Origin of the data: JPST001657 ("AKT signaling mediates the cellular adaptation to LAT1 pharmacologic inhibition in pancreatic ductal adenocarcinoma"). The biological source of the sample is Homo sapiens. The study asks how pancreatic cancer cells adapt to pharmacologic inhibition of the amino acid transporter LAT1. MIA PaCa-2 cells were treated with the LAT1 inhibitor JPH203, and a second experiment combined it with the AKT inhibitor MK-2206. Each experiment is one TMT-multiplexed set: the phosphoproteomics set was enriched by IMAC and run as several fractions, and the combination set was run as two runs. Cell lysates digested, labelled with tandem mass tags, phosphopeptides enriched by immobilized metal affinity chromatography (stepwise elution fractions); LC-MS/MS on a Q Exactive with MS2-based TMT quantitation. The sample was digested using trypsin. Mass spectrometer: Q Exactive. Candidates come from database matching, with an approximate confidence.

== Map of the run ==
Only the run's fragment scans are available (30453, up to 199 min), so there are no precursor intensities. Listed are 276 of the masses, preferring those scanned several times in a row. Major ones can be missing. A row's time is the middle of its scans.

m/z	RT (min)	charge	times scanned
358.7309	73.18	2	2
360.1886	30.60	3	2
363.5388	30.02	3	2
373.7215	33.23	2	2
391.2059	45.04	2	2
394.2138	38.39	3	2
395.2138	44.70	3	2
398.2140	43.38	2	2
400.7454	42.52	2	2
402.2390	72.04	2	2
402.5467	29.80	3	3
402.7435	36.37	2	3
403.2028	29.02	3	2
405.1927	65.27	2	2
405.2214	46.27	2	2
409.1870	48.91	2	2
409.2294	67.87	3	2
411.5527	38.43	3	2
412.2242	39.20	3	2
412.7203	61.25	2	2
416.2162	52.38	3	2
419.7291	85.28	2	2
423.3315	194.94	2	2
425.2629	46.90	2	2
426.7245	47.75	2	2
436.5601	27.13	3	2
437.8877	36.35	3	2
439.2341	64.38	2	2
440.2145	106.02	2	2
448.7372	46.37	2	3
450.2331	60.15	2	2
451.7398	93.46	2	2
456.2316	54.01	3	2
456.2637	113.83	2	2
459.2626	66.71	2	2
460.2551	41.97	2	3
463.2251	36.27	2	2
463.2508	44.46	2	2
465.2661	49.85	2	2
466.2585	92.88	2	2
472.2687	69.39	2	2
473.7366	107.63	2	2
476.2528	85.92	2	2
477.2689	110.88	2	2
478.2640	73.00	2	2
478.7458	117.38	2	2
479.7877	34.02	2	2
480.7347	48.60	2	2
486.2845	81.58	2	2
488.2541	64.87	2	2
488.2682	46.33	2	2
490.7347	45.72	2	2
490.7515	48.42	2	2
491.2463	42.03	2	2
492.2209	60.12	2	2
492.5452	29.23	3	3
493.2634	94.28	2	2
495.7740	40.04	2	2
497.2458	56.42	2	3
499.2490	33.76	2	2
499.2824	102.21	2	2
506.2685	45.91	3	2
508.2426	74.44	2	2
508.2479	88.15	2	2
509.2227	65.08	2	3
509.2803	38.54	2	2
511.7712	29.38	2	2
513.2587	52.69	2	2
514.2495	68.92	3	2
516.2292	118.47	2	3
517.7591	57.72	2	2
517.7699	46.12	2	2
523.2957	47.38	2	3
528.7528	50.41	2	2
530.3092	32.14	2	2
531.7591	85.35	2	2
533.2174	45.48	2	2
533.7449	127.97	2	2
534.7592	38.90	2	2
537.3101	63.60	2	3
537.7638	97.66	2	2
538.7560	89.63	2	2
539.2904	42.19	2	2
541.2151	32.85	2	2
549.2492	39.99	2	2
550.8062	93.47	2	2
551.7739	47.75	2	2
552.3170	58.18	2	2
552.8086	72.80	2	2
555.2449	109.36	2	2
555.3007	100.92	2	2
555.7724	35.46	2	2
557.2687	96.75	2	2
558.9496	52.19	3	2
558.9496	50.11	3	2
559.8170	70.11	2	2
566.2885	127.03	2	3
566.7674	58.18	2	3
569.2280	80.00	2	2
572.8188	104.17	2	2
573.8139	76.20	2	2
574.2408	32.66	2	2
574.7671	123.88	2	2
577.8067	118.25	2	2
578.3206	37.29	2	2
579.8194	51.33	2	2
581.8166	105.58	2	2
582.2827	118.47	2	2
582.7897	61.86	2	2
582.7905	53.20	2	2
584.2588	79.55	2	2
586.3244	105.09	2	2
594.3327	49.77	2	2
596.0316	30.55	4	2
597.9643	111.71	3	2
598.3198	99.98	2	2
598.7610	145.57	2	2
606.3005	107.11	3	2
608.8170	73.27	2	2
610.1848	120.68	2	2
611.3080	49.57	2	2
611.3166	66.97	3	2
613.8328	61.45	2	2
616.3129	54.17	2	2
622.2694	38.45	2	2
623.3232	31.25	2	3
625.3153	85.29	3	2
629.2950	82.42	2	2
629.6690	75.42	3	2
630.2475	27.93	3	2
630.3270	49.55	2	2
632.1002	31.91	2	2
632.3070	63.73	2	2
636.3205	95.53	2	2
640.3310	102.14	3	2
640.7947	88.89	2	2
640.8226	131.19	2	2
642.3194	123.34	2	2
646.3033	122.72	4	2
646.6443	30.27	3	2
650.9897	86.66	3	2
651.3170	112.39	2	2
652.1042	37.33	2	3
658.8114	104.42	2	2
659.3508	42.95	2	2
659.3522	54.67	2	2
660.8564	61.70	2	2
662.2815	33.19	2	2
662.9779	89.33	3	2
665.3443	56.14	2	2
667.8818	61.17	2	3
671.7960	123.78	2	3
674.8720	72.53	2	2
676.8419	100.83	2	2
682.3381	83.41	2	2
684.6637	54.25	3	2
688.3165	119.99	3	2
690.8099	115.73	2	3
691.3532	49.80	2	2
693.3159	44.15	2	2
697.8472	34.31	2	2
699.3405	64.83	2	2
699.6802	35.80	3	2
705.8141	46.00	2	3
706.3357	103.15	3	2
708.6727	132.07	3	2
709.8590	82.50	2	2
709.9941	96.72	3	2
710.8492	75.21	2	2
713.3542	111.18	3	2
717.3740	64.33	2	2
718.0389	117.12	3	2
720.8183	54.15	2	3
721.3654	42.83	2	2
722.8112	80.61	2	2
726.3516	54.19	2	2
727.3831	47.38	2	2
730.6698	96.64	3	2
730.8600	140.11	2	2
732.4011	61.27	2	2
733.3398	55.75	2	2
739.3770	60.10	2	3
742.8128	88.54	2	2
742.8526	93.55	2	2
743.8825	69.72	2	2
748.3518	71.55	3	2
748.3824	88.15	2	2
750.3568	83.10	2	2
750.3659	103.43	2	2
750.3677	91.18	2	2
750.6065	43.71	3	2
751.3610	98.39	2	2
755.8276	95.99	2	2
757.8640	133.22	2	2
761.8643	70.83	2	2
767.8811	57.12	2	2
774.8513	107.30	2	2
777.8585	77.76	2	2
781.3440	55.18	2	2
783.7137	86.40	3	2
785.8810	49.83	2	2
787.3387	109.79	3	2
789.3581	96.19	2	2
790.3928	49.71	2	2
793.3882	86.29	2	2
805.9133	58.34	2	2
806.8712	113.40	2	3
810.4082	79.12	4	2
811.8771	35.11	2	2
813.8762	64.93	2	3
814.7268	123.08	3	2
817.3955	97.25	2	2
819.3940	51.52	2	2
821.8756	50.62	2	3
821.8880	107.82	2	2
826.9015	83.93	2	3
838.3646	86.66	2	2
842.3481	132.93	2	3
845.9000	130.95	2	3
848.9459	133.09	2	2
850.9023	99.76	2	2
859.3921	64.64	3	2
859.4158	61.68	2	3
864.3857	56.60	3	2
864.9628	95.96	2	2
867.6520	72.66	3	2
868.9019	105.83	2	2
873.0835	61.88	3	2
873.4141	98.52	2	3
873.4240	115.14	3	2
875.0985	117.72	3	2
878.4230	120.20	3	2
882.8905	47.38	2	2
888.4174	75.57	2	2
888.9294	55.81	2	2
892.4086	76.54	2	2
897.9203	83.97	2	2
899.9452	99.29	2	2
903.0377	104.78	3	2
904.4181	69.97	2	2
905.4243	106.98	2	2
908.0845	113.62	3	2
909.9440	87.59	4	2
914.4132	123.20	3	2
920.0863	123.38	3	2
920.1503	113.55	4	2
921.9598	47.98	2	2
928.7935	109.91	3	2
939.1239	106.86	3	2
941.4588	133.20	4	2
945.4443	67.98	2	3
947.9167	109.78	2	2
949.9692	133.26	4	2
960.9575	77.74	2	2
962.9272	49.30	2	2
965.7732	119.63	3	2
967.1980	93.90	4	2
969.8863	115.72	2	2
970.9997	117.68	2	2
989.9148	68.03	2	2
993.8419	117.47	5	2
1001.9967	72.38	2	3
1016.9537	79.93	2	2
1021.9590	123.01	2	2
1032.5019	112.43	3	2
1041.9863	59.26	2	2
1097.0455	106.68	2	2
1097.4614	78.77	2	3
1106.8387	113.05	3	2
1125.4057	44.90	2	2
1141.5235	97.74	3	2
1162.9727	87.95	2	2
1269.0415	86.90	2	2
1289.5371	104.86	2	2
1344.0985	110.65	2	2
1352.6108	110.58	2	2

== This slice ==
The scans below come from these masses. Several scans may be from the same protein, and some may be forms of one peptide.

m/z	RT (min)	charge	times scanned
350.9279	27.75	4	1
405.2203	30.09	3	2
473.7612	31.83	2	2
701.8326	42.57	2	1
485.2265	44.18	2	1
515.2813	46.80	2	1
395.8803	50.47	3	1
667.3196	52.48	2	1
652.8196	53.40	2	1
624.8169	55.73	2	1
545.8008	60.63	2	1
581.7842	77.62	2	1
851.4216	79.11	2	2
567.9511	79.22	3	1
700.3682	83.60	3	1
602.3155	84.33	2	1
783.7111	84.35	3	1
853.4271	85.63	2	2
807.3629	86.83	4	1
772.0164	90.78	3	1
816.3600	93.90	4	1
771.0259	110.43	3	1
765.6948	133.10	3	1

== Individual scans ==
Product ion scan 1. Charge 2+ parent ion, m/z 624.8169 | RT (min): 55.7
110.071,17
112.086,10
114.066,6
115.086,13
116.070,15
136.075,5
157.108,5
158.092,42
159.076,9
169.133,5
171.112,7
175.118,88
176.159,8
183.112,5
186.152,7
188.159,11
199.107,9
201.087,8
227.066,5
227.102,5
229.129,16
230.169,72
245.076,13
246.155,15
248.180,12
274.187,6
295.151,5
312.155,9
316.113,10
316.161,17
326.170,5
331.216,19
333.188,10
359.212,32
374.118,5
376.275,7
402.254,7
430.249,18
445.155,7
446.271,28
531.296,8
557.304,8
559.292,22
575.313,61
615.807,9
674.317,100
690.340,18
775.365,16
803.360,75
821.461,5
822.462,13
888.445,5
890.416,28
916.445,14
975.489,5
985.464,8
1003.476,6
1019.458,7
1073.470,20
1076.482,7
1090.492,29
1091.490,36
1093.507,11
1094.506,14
Best match: [TMT6plex]-EAEDELSAR (confidence 99%)
Protein: Lon protease homolog, mitochondrial (LONP1, P36776)
Peak assignments: imm(R-NH3) at 112.09; y1-H2O at 157.11; y1-NH3 at 158.09; int. SA at 159.08; y1 at 175.12; int. AE at 201.09; int. ED-H2O at 227.07; y2-NH3 at 229.13; whole tag at 230.17; int. ED at 245.08; y2 at 246.16; int. AED at 316.11; y3-NH3 at 316.16; a1 at 331.22; y3 at 333.19; b1 at 359.21; int. EDE at 374.12; a2 at 402.25; b2 at 430.25; int. AEDE at 445.16; y4 at 446.27; a3 at 531.30; y5-H2O at 557.30; b3 at 559.29; y5 at 575.31; p-H2O++ at 615.81; b4 at 674.32; y6 at 690.34; a5 at 775.37; b5 at 803.36; a6 at 888.45; y8 at 890.42; b6 at 916.45; b7-H2O at 985.46; b7 at 1003.48

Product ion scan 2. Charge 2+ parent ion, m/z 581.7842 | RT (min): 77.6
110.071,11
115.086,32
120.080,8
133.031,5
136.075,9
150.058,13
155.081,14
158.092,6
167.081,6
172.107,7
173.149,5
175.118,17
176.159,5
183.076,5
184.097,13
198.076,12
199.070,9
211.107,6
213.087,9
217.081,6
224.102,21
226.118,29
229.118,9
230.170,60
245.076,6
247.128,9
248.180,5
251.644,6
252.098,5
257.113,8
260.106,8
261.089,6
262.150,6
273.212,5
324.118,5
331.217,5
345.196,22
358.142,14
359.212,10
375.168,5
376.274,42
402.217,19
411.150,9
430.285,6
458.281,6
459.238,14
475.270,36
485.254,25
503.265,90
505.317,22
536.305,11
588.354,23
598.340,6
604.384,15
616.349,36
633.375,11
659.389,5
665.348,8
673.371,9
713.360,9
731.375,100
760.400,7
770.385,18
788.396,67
Best match: [TMT6plex]-DGTLDGPQM (confidence 99%)
Protein: Methylthioribose-1-phosphate isomerase (MRI1, Q9BV20)
Peak assignments: y1 at 150.06; int. GP at 155.08; int. PQ at 226.12; int. LD at 229.12; whole tag at 230.17; y2-H2O at 260.11; y2-NH3 at 261.09; b1 at 345.20; y3-NH3 at 358.14; y3 at 375.17; b2 at 402.22; a3 at 475.27; b3-H2O at 485.25; b3 at 503.27; a4 at 588.35; b4-H2O at 598.34; b4 at 616.35; b5-H2O at 713.36; b5 at 731.38; a6 at 760.40; b6-H2O at 770.39; b6 at 788.40

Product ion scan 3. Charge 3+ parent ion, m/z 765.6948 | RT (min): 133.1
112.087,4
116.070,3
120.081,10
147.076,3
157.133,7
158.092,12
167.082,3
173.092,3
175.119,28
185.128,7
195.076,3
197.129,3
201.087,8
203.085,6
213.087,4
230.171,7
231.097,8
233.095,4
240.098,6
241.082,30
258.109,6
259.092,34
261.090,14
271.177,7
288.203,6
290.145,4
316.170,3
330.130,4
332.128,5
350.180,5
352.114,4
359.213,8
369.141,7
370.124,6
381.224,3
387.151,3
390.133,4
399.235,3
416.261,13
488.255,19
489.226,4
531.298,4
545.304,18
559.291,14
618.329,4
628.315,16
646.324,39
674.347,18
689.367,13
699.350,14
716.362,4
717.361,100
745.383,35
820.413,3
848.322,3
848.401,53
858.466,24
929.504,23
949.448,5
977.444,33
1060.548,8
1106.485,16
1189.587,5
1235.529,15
Best match: [TMT6plex]-EEASAMEEEMALAEEQLR (confidence 99%)
Protein: Pre-mRNA-splicing factor ATP-dependent RNA helicase PRP16 (DHX38, Q92620)
Peak assignments: imm(R-NH3) at 112.09; int. AL-CO at 157.13; y1-NH3 at 158.09; int. EA-CO at 173.09; y1 at 175.12; int. AL at 185.13; int. EA at 201.09; int. AM at 203.09; whole tag at 230.17; int. EE-CO at 231.10; int. ME-CO at 233.10; int. EQ-H2O at 240.10; int. EE-H2O at 241.08; int. EQ at 258.11; int. EE at 259.09; int. ME at 261.09; y2-NH3 at 271.18; y2 at 288.20; int. MAL at 316.17; int. AEE at 330.13; int. AME at 332.13; b1 at 359.21; int. EEQ-H2O at 369.14; int. EEQ at 387.15; int. MEE at 390.13; y3-NH3 at 399.24; y3 at 416.26; b2 at 488.26; a3 at 531.30; y4 at 545.30; b3 at 559.29; a4 at 618.33; b4-H2O at 628.32; b4 at 646.32; y5 at 674.35; a5 at 689.37; b5-H2O at 699.35; b5 at 717.36; y6 at 745.38; b6 at 848.40; y7 at 858.47; y8 at 929.50; a7 at 949.45; b7 at 977.44; y9 at 1060.55; b8 at 1106.49; y10 at 1189.59; b9 at 1235.53

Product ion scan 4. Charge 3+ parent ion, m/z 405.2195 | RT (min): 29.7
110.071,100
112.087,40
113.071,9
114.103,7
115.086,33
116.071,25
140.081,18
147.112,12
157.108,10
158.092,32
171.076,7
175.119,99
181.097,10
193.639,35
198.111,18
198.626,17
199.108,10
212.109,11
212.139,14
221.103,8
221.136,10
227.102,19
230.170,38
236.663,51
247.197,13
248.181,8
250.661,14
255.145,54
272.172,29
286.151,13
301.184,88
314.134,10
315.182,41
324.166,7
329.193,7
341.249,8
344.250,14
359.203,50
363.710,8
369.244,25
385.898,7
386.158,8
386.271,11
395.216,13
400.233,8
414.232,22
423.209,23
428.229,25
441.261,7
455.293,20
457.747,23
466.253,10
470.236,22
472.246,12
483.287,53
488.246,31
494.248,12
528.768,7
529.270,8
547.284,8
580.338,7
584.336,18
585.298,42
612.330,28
Best match: [TMT6plex]-RNEPESPR (confidence 99%)
Protein: Pre-mRNA-splicing factor ATP-dependent RNA helicase PRP16 (DHX38, Q92620)
Peak assignments: imm(R-NH3) at 112.09; y1-H2O at 157.11; y1-NH3 at 158.09; y1 at 175.12; b1++ at 193.64; whole tag at 230.17; b2++ at 250.66; y2-NH3 at 255.15; y2 at 272.17; int. PES at 314.13; b3++ at 315.18; y3 at 359.20; b4++ at 363.71; b1 at 386.27; b5++ at 428.23; y4-H2O at 470.24; b2-NH3 at 483.29; y4 at 488.25; y5 at 585.30; b3-NH3 at 612.33

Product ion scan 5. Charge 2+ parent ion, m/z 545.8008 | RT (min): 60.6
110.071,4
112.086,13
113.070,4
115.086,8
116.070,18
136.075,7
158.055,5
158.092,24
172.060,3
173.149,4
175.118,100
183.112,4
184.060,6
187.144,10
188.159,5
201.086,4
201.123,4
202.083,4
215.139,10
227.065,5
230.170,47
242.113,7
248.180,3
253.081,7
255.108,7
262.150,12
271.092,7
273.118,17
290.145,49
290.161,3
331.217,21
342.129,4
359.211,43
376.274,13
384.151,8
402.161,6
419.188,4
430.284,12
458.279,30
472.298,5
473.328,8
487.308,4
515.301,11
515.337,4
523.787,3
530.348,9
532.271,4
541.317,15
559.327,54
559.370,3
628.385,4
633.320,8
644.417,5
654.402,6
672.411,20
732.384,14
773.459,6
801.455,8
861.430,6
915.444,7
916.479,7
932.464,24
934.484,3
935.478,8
Best match: [TMT6plex]-EVTLEDR (confidence 99%)
Protein: Complement C3 (C3, Q2UVX4, Bos taurus), a common contaminant
Peak assignments: imm(R-NH3) at 112.09; y1-NH3 at 158.09; y1 at 175.12; int. VT-H2O at 183.11; int. TL-CO at 187.14; int. VT at 201.12; int. TL at 215.14; whole tag at 230.17; y2-NH3 at 273.12; y2 at 290.15; a1 at 331.22; b1 at 359.21; y3-NH3 at 402.16; y3 at 419.19; a2 at 430.28; b2 at 458.28; y4 at 532.27; b3-H2O at 541.32; b3 at 559.33; y5 at 633.32; a4 at 644.42; b4-H2O at 654.40; b4 at 672.41; y6 at 732.38; a5 at 773.46; b5 at 801.46; b6 at 916.48

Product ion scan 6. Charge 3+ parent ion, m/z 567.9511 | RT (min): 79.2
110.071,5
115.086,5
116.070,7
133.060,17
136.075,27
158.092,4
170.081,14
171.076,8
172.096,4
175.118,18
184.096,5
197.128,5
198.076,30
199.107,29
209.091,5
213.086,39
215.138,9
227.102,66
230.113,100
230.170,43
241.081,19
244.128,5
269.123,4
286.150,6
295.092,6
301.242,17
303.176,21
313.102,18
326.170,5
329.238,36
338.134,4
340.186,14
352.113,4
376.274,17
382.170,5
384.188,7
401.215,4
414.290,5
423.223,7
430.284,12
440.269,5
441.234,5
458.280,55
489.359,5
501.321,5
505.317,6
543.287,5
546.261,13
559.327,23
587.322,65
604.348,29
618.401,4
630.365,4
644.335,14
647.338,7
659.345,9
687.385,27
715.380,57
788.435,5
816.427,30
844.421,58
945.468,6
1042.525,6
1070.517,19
Best match: [TMT6plex]-VEEQEPELTSTPN (confidence 99%)
Protein: Complement component 1 Q subcomponent-binding protein, mitochondrial (C1QBP, Q07021)
Peak assignments: y1 at 133.06; int. LT-H2O at 197.13; int. TP at 199.11; int. EP-H2O at 209.09; y2-NH3 at 213.09; int. LT at 215.14; int. EP at 227.10; y2 at 230.11; whole tag at 230.17; a1 at 301.24; b1 at 329.24; int. PEL at 340.19; a2 at 430.28; b2-H2O at 440.27; int. PELT at 441.23; b2 at 458.28; a3 at 559.33; b3 at 587.32; a4 at 687.39; b4 at 715.38; a5 at 816.43; b5 at 844.42; a7 at 1042.53; b7 at 1070.52

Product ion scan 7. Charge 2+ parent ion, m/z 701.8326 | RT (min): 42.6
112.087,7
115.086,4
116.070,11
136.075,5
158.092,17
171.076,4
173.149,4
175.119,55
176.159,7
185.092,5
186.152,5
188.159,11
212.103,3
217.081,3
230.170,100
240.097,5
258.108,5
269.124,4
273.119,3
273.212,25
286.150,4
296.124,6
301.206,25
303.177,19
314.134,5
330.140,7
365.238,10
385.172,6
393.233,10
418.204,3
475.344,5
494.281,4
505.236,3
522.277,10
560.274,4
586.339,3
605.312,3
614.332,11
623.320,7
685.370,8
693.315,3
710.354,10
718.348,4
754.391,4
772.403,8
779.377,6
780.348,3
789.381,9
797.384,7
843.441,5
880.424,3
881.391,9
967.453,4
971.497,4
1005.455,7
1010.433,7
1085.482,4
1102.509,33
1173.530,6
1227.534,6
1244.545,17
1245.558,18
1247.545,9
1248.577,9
Best match: [TMT6plex]-YETSSTSAGDR (confidence 90%)
Protein: Protein phosphatase 1 regulatory subunit 12A (PPP1R12A, O14974)
Peak assignments: imm(R-NH3) at 112.09; imm(Y) at 136.08; y1-NH3 at 158.09; y1 at 175.12; whole tag at 230.17; y2-NH3 at 273.12; y3-NH3 at 330.14; a1 at 365.24; b1 at 393.23; y4 at 418.20; a2 at 494.28; y5 at 505.24; b2 at 522.28; b3-H2O at 605.31; b3 at 623.32; y7 at 693.32; b4 at 710.35; b5-H2O at 779.38; y8 at 780.35; b5 at 797.38; b6-H2O at 880.42; y9 at 881.39; b7-H2O at 967.45; y10 at 1010.43
Another precursor seems to contribute: [TMT6plex]-APSEASAQEQR, 2+, precursor 701.86. Ions: y2 at 303.18; y4 at 560.27; b4 at 614.33; b5 at 685.37; y6 at 718.35; b6 at 772.40; y7 at 789.38; b7 at 843.44; b8 at 971.50; y9 at 1005.46; y10 at 1102.51

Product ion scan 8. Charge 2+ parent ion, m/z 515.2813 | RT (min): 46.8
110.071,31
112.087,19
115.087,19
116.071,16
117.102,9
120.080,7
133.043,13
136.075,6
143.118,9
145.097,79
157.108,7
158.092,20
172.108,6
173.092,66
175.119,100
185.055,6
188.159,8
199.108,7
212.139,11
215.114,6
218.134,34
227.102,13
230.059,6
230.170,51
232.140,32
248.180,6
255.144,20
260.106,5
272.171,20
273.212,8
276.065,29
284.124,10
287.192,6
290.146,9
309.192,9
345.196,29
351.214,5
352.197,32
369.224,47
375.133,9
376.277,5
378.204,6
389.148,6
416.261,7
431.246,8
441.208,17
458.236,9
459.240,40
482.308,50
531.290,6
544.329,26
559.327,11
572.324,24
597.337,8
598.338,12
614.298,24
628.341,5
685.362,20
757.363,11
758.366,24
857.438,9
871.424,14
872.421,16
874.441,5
Best match: [TMT6plex]-DNIPEGR (confidence 70%); else anything else (confidence 30%)
Protein: Complement C3 (C3, Q2UVX4, Bos taurus), a common contaminant, if the peptide is right
Peak assignments: imm(R-NH3) at 112.09; y1-H2O at 157.11; y1-NH3 at 158.09; y1 at 175.12; y2-NH3 at 215.11; whole tag at 230.17; y2 at 232.14; int. PEG at 284.12; b1 at 345.20; a2 at 431.25; y4-NH3 at 441.21; y4 at 458.24; b2 at 459.24; a3 at 544.33; b3 at 572.32; y6 at 685.36

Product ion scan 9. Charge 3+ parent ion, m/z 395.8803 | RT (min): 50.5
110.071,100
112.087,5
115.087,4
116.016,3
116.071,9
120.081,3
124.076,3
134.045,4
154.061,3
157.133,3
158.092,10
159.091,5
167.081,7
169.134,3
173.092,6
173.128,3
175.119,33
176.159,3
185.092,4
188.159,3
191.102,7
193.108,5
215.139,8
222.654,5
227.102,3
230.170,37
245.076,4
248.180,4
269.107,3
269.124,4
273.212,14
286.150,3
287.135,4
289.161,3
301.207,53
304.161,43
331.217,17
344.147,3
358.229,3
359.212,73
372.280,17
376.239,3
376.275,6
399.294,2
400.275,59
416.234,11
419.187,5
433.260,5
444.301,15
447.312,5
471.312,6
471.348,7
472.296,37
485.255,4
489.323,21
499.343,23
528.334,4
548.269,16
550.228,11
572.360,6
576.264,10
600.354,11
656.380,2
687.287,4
Best match: [TMT6plex]-AVVHMDER (confidence 99%)
Protein: ATP-dependent DNA/RNA helicase DHX36 (DHX36, Q9H2U1)
Peak assignments: imm(H) at 110.07; imm(R-NH3) at 112.09; y1-NH3 at 158.09; y1 at 175.12; whole tag at 230.17; int. DE at 245.08; int. HM at 269.11; a1 at 273.21; y2-H2O at 286.15; y2-NH3 at 287.14; b1 at 301.21; y2 at 304.16; y5++ at 344.15; a2 at 372.28; b2 at 400.28; y3 at 419.19; a3 at 471.35; b3 at 499.34; y4 at 550.23; y5 at 687.29

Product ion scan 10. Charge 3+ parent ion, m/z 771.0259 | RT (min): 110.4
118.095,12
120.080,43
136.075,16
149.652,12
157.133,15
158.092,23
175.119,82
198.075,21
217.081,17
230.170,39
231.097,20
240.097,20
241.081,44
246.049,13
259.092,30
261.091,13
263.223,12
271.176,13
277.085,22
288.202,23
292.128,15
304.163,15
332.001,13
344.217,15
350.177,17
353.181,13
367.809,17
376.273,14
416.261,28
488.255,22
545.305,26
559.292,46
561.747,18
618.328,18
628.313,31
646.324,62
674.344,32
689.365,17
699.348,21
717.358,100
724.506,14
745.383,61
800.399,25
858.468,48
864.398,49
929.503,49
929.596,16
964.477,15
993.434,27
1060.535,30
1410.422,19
Against scan 3, this peptide measures about 15.99 Da heavier. Recurring here: that scan's y2, y3, y4, y5, y6, y7, y8 and y9. Moved by the same mass: that scan's b6 to 864.40, b7 to 993.43.
Best match: [TMT6plex]-EEASAM[Oxidation]EEEMALAEEQLR (confidence 99%)
Protein: Pre-mRNA-splicing factor ATP-dependent RNA helicase PRP16 (DHX38, Q92620)
Peak assignments: y1-NH3 at 158.09; y1 at 175.12; whole tag at 230.17; int. EE-CO at 231.10; int. EE-H2O at 241.08; int. EE at 259.09; int. EM at 261.09; y2-NH3 at 271.18; int. M[Oxidation]E at 277.09; y2 at 288.20; y3 at 416.26; b2 at 488.26; y4 at 545.31; b3 at 559.29; a4 at 618.33; b4-H2O at 628.31; b4 at 646.32; y5 at 674.34; a5 at 689.37; b5-H2O at 699.35; b5 at 717.36; y6 at 745.38; b6-CH4SO at 800.40; y7 at 858.47; b6 at 864.40; y8 at 929.50; b7 at 993.43; y9 at 1060.54

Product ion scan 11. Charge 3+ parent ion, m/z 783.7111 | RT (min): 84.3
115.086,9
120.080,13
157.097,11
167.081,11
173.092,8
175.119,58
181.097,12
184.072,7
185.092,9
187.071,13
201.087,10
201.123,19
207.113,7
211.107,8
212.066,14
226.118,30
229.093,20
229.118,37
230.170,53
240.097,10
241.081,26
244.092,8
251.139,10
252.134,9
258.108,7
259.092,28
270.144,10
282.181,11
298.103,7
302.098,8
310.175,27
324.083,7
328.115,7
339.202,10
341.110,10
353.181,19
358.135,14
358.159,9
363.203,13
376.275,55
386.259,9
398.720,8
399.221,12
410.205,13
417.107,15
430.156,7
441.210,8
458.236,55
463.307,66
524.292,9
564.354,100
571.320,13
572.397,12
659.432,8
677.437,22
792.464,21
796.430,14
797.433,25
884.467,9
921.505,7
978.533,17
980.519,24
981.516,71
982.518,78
Best match: NNEESPTATVAEQGEDITSK[TMT6plex] (confidence 90%)
Protein: Peptidyl-prolyl cis-trans isomerase FKBP5 (FKBP5, Q13451)
Peak assignments: b2-NH3 at 212.07; b2 at 229.09; whole tag at 230.17; int. PTA-H2O at 252.13; int. PTA at 270.14; int. GED at 302.10; b3-NH3 at 341.11; b3 at 358.14; int. EDI at 358.16; y1 at 376.28; int. QGED at 430.16; y2 at 463.31; y3 at 564.35; y4-H2O at 659.43; y4 at 677.44; y5 at 792.46; y6 at 921.51; y7 at 978.53

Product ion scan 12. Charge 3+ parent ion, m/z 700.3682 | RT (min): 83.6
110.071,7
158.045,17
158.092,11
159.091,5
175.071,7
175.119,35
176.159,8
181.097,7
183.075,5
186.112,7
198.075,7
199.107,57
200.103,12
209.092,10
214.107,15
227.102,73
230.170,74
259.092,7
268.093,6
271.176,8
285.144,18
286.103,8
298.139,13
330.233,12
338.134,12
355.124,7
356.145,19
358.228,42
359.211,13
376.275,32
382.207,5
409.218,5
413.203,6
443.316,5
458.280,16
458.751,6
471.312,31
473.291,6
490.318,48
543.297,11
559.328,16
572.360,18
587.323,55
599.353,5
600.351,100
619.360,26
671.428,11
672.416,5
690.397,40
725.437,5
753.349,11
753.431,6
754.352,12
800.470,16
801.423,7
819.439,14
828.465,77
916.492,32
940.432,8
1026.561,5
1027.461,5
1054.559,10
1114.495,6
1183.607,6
Best match: [TMT6plex]-QLEVEPEEPEAENK[TMT6plex] (confidence 99%)
Protein: Lon protease homolog, mitochondrial (LONP1, P36776)
Peak assignments: int. EP-CO at 199.11; int. EP-H2O at 209.09; int. EP at 227.10; whole tag at 230.17; int. EE at 259.09; int. PEA at 298.14; a1 at 330.23; int. EPE-H2O at 338.13; int. EPE at 356.15; b1 at 358.23; y1 at 376.28; a2 at 443.32; y6++ at 458.75; b2 at 471.31; y2-NH3 at 473.29; y2 at 490.32; a3 at 572.36; b3 at 600.35; y3 at 619.36; y4 at 690.40; a5 at 800.47; y5-H2O at 801.42; y5 at 819.44; b5 at 828.47; y6 at 916.49; a7 at 1026.56; b7 at 1054.56; b8 at 1183.61

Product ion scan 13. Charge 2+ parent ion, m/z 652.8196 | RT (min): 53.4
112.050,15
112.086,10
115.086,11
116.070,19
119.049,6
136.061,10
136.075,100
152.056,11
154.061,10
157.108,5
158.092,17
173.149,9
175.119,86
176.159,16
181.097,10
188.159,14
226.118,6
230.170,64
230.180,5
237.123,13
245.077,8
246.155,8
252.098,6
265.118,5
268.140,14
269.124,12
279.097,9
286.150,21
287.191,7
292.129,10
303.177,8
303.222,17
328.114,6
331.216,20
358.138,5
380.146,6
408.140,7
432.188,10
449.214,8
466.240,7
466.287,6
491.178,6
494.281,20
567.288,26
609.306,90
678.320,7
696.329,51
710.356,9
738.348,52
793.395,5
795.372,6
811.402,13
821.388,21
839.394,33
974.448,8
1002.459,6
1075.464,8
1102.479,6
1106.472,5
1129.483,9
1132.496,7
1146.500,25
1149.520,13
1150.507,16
Best match: [TMT6plex]-TYDETYQR (confidence 99%)
Protein: Protein phosphatase 1 regulatory subunit 12A (PPP1R12A, O14974)
Peak assignments: imm(R-NH3) at 112.09; imm(Y) at 136.08; y1-H2O at 157.11; y1-NH3 at 158.09; y1 at 175.12; whole tag at 230.17; int. TY-CO at 237.12; int. DE at 245.08; int. TY at 265.12; int. YD at 279.10; y2-NH3 at 286.15; int. YQ at 292.13; y2 at 303.18; a1 at 303.22; b1 at 331.22; int. YDE at 408.14; y3-NH3 at 449.21; y3 at 466.24; a2 at 466.29; b2 at 494.28; y4 at 567.29; b3 at 609.31; y5-H2O at 678.32; y5 at 696.33; a4 at 710.36; b4 at 738.35; a5 at 811.40; b5-H2O at 821.39; b5 at 839.39; b6 at 1002.46

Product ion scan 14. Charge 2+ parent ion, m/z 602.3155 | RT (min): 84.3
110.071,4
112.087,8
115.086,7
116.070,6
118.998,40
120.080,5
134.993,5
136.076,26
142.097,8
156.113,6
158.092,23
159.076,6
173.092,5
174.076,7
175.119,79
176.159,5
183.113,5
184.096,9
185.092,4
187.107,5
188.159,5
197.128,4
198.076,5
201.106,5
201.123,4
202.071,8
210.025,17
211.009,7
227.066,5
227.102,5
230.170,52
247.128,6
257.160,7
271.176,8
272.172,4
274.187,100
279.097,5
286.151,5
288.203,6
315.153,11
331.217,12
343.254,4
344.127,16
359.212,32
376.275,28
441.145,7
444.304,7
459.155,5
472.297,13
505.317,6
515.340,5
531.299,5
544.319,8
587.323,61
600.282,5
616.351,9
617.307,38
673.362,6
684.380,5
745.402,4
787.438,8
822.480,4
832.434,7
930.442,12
Best match: [TMT6plex]-ELDPMDVR (confidence 98%)
Protein: Neurogenic locus notch homolog protein 1 (NOTCH1, P46531)
Peak assignments: imm(R-NH3) at 112.09; y1-NH3 at 158.09; y1 at 175.12; whole tag at 230.17; y2-NH3 at 257.16; y2 at 274.19; a1 at 331.22; int. DPM at 344.13; b1 at 359.21; a2 at 444.30; int. DPMD at 459.16; b2 at 472.30; b3 at 587.32; y5-NH3 at 600.28; y5 at 617.31; b4 at 684.38; b6 at 930.44

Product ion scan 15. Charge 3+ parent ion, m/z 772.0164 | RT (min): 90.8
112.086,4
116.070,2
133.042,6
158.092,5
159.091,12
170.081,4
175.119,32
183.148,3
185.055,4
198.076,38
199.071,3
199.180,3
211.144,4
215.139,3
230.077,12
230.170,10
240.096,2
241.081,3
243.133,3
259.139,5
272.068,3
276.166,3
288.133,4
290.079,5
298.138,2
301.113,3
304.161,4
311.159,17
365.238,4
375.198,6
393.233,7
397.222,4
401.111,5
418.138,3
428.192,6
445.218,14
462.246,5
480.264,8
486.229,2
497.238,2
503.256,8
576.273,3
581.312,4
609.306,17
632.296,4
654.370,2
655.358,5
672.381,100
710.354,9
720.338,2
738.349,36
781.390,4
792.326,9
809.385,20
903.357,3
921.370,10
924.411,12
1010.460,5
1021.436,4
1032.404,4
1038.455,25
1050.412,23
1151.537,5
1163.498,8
Best match: [TMT6plex]-YSEEAN[Deamidated]NLIEEC[Carbamidomethyl]EQAER (confidence 90%); else [TMT6plex]-YSEEANN[Deamidated]LIEEC[Carbamidomethyl]EQAER (confidence 5%)
Protein: ERO1-like protein alpha (ERO1A, Q96HE7)
Peak assignments for the leading candidate: imm(R-NH3) at 112.09; imm(C(cam)) at 133.04; y1-NH3 at 158.09; y1 at 175.12; int. IE-CO at 215.14; int. N[Deamidated]N at 230.08; whole tag at 230.17; int. IE at 243.13; int. EC[Carbamidomethyl]-H2O at 272.07; int. EC[Carbamidomethyl] at 290.08; int. AN[Deamidated]N at 301.11; y2 at 304.16; a1 at 365.24; y3 at 375.20; b1 at 393.23; int. C[Carbamidomethyl]EQ at 418.14; b2 at 480.26; y4-NH3 at 486.23; y4 at 503.26; a3 at 581.31; b3 at 609.31; y5 at 632.30; a4 at 710.35; b4-H2O at 720.34; b4 at 738.35; a5 at 781.39; y6 at 792.33; b5 at 809.39; y7-H2O at 903.36; y7 at 921.37; b6 at 924.41; a7 at 1010.46; b7-NH3 at 1021.44; y8-H2O at 1032.40; b7 at 1038.46; y8 at 1050.41; b8 at 1151.54; y9 at 1163.50

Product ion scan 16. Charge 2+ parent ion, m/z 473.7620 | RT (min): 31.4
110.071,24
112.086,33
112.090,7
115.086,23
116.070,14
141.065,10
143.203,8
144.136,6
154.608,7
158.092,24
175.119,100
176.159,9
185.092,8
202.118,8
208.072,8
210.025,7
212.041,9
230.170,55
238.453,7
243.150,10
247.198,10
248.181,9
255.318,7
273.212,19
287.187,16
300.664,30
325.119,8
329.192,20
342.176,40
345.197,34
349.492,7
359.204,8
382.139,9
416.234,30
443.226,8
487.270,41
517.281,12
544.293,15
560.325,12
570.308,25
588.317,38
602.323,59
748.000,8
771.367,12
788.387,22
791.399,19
Best match: [TMT6plex]-DAATPSR (confidence 50%); else anything else (confidence 50%)
Protein: Pre-mRNA-splicing factor ATP-dependent RNA helicase PRP16 (DHX38, Q92620), if the peptide is right
Peak assignments: imm(R-NH3) at 112.09; y1-NH3 at 158.09; y1 at 175.12; int. PS at 185.09; whole tag at 230.17; y3-NH3 at 342.18; b1 at 345.20; y3 at 359.20; b2 at 416.23; y4-NH3 at 443.23; b3 at 487.27; a4 at 560.33; b4-H2O at 570.31; b4 at 588.32; y6 at 602.32

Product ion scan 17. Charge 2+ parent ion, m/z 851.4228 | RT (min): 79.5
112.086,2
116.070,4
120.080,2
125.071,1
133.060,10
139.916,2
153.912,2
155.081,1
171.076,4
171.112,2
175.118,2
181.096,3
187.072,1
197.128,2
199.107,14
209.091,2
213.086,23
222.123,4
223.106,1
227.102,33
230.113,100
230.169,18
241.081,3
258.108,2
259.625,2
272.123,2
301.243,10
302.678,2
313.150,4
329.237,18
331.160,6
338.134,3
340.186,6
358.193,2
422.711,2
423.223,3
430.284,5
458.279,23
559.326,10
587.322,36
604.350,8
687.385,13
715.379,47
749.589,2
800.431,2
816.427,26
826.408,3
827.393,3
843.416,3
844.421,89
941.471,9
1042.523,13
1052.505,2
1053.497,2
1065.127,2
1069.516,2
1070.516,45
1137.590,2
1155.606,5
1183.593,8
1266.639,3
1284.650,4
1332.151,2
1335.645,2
Same neutral mass as scan 6, at another charge and at about the same time. Recurring here: that scan's b1, b2, b3, b4, b5, b7, y1 and y2.
Best match: [TMT6plex]-VEEQEPELTSTPN (confidence 99%)
Protein: Complement component 1 Q subcomponent-binding protein, mitochondrial (C1QBP, Q07021)
Peak assignments: y1 at 133.06; int. TP-CO at 171.11; int. TP-H2O at 181.10; int. TP at 199.11; int. EP-H2O at 209.09; y2-NH3 at 213.09; int. EP at 227.10; y2 at 230.11; whole tag at 230.17; int. EQ at 258.11; a1 at 301.24; y3-H2O at 313.15; b1 at 329.24; y3 at 331.16; int. PEL at 340.19; a2 at 430.28; b2 at 458.28; a3 at 559.33; b3 at 587.32; a4 at 687.39; b4 at 715.38; a5 at 816.43; b5-H2O at 826.41; b5-NH3 at 827.39; b5 at 844.42; b6 at 941.47; a7 at 1042.52; b7-H2O at 1052.51; b7-NH3 at 1053.50; b7 at 1070.52; a8 at 1155.61; b8 at 1183.59; b9-H2O at 1266.64; b9 at 1284.65

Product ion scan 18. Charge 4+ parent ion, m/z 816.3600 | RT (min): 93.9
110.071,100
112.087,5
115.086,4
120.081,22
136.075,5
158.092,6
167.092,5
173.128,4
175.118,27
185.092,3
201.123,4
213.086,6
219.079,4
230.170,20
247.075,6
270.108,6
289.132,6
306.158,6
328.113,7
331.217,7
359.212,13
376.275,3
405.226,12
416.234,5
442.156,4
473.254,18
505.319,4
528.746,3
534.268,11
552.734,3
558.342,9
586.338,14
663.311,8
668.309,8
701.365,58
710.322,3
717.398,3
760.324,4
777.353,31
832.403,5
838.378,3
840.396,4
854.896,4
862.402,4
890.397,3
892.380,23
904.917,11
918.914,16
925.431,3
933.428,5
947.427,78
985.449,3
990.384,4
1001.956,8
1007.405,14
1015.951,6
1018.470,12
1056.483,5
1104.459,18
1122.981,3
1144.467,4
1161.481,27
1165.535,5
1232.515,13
Best match: [TMT6plex]-EGGIDMDAFQEREEGHAGPDDNEEVMR (confidence 99%)
Protein: General transcription factor IIE subunit 1 (GTF2E1, P29083)
Peak assignments: imm(H) at 110.07; imm(R-NH3) at 112.09; imm(F) at 120.08; y1-NH3 at 158.09; y1 at 175.12; int. PD-CO at 185.09; int. PD at 213.09; int. DM-CO at 219.08; whole tag at 230.17; int. DM at 247.08; int. GPD at 270.11; y2-NH3 at 289.13; y2 at 306.16; int. PDD at 328.11; a1 at 331.22; b1 at 359.21; y3 at 405.23; b2 at 416.23; int. PDDN at 442.16; b3 at 473.25; y4 at 534.27; y9++ at 552.73; a4 at 558.34; b4 at 586.34; y5 at 663.31; b5 at 701.37; y6-NH3 at 760.32; y6 at 777.35; b6 at 832.40; y7 at 892.38; b14++ at 918.91; b7 at 947.43; y8-NH3 at 990.38; y8 at 1007.41; b16++ at 1015.95; b8 at 1018.47; y9 at 1104.46; y19++ at 1122.98; y10 at 1161.48; b9 at 1165.54; y11 at 1232.52

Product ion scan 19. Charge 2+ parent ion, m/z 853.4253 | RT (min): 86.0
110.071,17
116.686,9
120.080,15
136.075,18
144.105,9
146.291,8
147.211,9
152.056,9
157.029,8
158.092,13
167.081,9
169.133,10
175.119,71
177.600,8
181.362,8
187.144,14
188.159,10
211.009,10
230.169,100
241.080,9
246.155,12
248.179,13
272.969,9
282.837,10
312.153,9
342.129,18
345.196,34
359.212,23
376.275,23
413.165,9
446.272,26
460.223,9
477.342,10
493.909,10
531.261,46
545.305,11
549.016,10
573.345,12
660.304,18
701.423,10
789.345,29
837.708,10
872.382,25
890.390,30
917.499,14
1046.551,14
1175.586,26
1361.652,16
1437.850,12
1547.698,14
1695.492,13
Best match: [TMT6plex]-DADEETLQESLAR (confidence 99%)
Protein: Fanconi anemia group F protein (FANCF, Q9NPI8)
Peak assignments: y1-NH3 at 158.09; y1 at 175.12; whole tag at 230.17; y2 at 246.16; b1 at 345.20; y4 at 446.27; b3 at 531.26; b4 at 660.30; b5 at 789.35; b6-H2O at 872.38; b6 at 890.39; y8 at 917.50; y9 at 1046.55; y10 at 1175.59; y12 at 1361.65

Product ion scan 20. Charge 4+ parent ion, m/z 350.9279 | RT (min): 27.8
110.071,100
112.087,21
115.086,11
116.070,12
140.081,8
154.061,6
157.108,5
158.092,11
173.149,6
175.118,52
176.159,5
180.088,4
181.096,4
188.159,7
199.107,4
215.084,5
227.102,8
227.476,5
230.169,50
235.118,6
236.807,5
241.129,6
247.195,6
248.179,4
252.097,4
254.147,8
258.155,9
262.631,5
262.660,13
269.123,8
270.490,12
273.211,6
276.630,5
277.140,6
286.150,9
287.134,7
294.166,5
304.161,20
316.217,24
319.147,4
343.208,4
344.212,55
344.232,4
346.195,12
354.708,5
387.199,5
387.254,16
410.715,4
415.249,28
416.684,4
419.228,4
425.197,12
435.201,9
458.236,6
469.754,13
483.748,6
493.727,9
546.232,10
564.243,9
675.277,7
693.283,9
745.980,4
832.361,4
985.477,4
Best match: [TMT6plex]-NAHREEMER (confidence 99%)
Protein: Myosin phosphatase Rho-interacting protein (MPRIP, Q6WCQ1)
Peak assignments: imm(H) at 110.07; imm(R-NH3) at 112.09; y1-H2O at 157.11; y1-NH3 at 158.09; y1 at 175.12; whole tag at 230.17; b4+++ at 236.81; y2-H2O at 286.15; y2-NH3 at 287.13; int. HR at 294.17; y2 at 304.16; a1 at 316.22; b1 at 344.21; b4-NH3++ at 346.20; b4++ at 354.71; a2 at 387.25; b5-NH3++ at 410.72; b2 at 415.25; y6-NH3++ at 416.68; b5++ at 419.23; y6++ at 425.20; y3 at 435.20; b6++ at 483.75; y7++ at 493.73; y4-H2O at 546.23; y4 at 564.24; y5-H2O at 675.28; y5 at 693.28; y6-NH3 at 832.36

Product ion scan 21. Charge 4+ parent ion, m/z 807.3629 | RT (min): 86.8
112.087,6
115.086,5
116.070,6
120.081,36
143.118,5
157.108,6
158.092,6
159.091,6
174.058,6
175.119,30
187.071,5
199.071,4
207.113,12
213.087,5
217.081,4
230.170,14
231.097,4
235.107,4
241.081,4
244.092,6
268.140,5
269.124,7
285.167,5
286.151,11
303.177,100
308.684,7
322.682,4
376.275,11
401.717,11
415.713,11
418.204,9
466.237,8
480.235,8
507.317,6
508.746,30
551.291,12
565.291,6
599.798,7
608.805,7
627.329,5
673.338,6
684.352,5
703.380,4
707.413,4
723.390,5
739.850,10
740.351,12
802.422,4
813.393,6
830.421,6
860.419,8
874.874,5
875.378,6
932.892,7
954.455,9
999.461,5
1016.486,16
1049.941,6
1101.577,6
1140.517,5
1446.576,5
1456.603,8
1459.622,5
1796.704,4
Best match: [TMT6plex]-REEGEEGISFDTEEERQQWEDDQR (confidence 90%)
Protein: Pre-mRNA-splicing factor ATP-dependent RNA helicase PRP16 (DHX38, Q92620)
Peak assignments: imm(R-NH3) at 112.09; imm(F) at 120.08; y1-H2O at 157.11; y1-NH3 at 158.09; imm(W) at 159.09; y1 at 175.12; int. EG at 187.07; int. DT-H2O at 199.07; int. SF-CO at 207.11; int. TE-H2O at 213.09; int. DT at 217.08; whole tag at 230.17; int. TE at 231.10; int. SF at 235.11; int. DQ at 244.09; y2-H2O at 285.17; y2-NH3 at 286.15; y2 at 303.18; b3++ at 322.68; b5++ at 415.71; y3 at 418.20; b6++ at 480.24; b7++ at 508.75; b8++ at 565.29; b9-H2O++ at 599.80; b9++ at 608.81; b3-NH3 at 627.33; b10-H2O++ at 673.34; b4-NH3 at 684.35; b11++ at 739.85; b11++ M+1 at 740.35; a5 at 802.42; b5-NH3 at 813.39; b5 at 830.42; y13++ at 874.87; y13++ M+1 at 875.38; b7-NH3 at 999.46; b7 at 1016.49

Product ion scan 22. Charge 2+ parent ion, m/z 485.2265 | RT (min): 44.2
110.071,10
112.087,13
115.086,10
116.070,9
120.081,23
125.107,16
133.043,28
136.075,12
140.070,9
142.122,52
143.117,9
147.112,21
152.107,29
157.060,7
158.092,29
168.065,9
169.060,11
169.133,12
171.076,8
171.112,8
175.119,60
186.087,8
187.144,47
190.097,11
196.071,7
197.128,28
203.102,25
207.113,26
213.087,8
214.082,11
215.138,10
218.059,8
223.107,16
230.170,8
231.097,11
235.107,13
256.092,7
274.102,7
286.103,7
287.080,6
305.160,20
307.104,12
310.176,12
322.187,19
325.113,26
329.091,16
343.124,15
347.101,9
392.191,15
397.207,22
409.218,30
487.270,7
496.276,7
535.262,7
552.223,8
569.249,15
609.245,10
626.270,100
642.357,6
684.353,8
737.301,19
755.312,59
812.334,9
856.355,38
Best match: no peptide assigned

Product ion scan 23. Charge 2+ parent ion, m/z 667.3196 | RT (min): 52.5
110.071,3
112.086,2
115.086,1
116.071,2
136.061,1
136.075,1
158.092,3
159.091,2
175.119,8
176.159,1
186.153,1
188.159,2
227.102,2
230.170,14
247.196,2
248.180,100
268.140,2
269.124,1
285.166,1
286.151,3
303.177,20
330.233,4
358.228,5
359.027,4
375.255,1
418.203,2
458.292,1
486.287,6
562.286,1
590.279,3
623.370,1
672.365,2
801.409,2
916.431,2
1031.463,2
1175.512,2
Against scan 21, the neutral mass is about 1892.80 Da lighter. The peaks in common include that scan's y1, y2 and y3.
Best match: [TMT6plex]-QQWEDDQR (confidence 99%)
Protein: Pre-mRNA-splicing factor ATP-dependent RNA helicase PRP16 (DHX38, Q92620)
Peak assignments: imm(R-NH3) at 112.09; y1-NH3 at 158.09; imm(W) at 159.09; y1 at 175.12; whole tag at 230.17; y2-H2O at 285.17; y2-NH3 at 286.15; y2 at 303.18; a1 at 330.23; b1 at 358.23; y3 at 418.20; a2 at 458.29; b2 at 486.29; b3 at 672.37; b4 at 801.41; b5 at 916.43; b6 at 1031.46

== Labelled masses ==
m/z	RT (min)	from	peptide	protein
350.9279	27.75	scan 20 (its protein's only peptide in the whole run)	[TMT6plex]-NAHREEMER	MPRIP (rests on one peptide)
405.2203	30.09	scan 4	[TMT6plex]-RNEPESPR	DHX38
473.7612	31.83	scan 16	[TMT6plex]-DAATPSR (only a guess)	DHX38, if the peptide is right
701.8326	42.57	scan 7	[TMT6plex]-YETSSTSAGDR	PPP1R12A
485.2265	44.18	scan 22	unassigned	-
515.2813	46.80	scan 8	[TMT6plex]-DNIPEGR (uncertain)	C3 of Bos taurus, a contaminant, if the peptide is right
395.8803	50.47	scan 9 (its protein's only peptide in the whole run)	[TMT6plex]-AVVHMDER	DHX36 (rests on one peptide)
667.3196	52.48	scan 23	[TMT6plex]-QQWEDDQR	DHX38
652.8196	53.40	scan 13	[TMT6plex]-TYDETYQR	PPP1R12A
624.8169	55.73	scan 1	[TMT6plex]-EAEDELSAR	LONP1
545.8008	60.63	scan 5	[TMT6plex]-EVTLEDR	C3 of Bos taurus, a contaminant
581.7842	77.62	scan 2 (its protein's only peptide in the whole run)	[TMT6plex]-DGTLDGPQM	MRI1 (rests on one peptide)
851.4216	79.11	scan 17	[TMT6plex]-VEEQEPELTSTPN	C1QBP
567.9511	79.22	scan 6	[TMT6plex]-VEEQEPELTSTPN	C1QBP
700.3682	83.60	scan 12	[TMT6plex]-QLEVEPEEPEAENK[TMT6plex]	LONP1
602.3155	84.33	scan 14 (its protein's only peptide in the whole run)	[TMT6plex]-ELDPMDVR	NOTCH1 (rests on one peptide)
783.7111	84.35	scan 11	NNEESPTATVAEQGEDITSK[TMT6plex]	FKBP5
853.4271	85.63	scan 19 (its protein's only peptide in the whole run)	[TMT6plex]-DADEETLQESLAR	FANCF (rests on one peptide)
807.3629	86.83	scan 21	[TMT6plex]-REEGEEGISFDTEEERQQWEDDQR	DHX38
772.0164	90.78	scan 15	[TMT6plex]-YSEEAN[Deamidated]NLIEEC[Carbamidomethyl]EQAER (site uncertain)	ERO1A
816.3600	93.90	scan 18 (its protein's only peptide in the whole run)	[TMT6plex]-EGGIDMDAFQEREEGHAGPDDNEEVMR	GTF2E1 (rests on one peptide)
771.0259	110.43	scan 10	[TMT6plex]-EEASAM[Oxidation]EEEMALAEEQLR	DHX38
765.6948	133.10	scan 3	[TMT6plex]-EEASAMEEEMALAEEQLR	DHX38

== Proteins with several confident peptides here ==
- Scans 1 and 12: 2 peptides of Lon protease homolog, mitochondrial (LONP1, P36776). These scans cover residues 219-232 and 245-253 of its 959 residues.
- Scans 3, 4, 10, 21 and 23: 4 peptides of Pre-mRNA-splicing factor ATP-dependent RNA helicase PRP16 (DHX38, Q92620). These scans cover residues 194-201, 297-320 and 1167-1184 of its 1227 residues. Scan 16 may belong here too.
- Scans 7 and 13: 2 peptides of Protein phosphatase 1 regulatory subunit 12A (PPP1R12A, O14974). These scans cover residues 761-768 and 890-900 of its 1030 residues.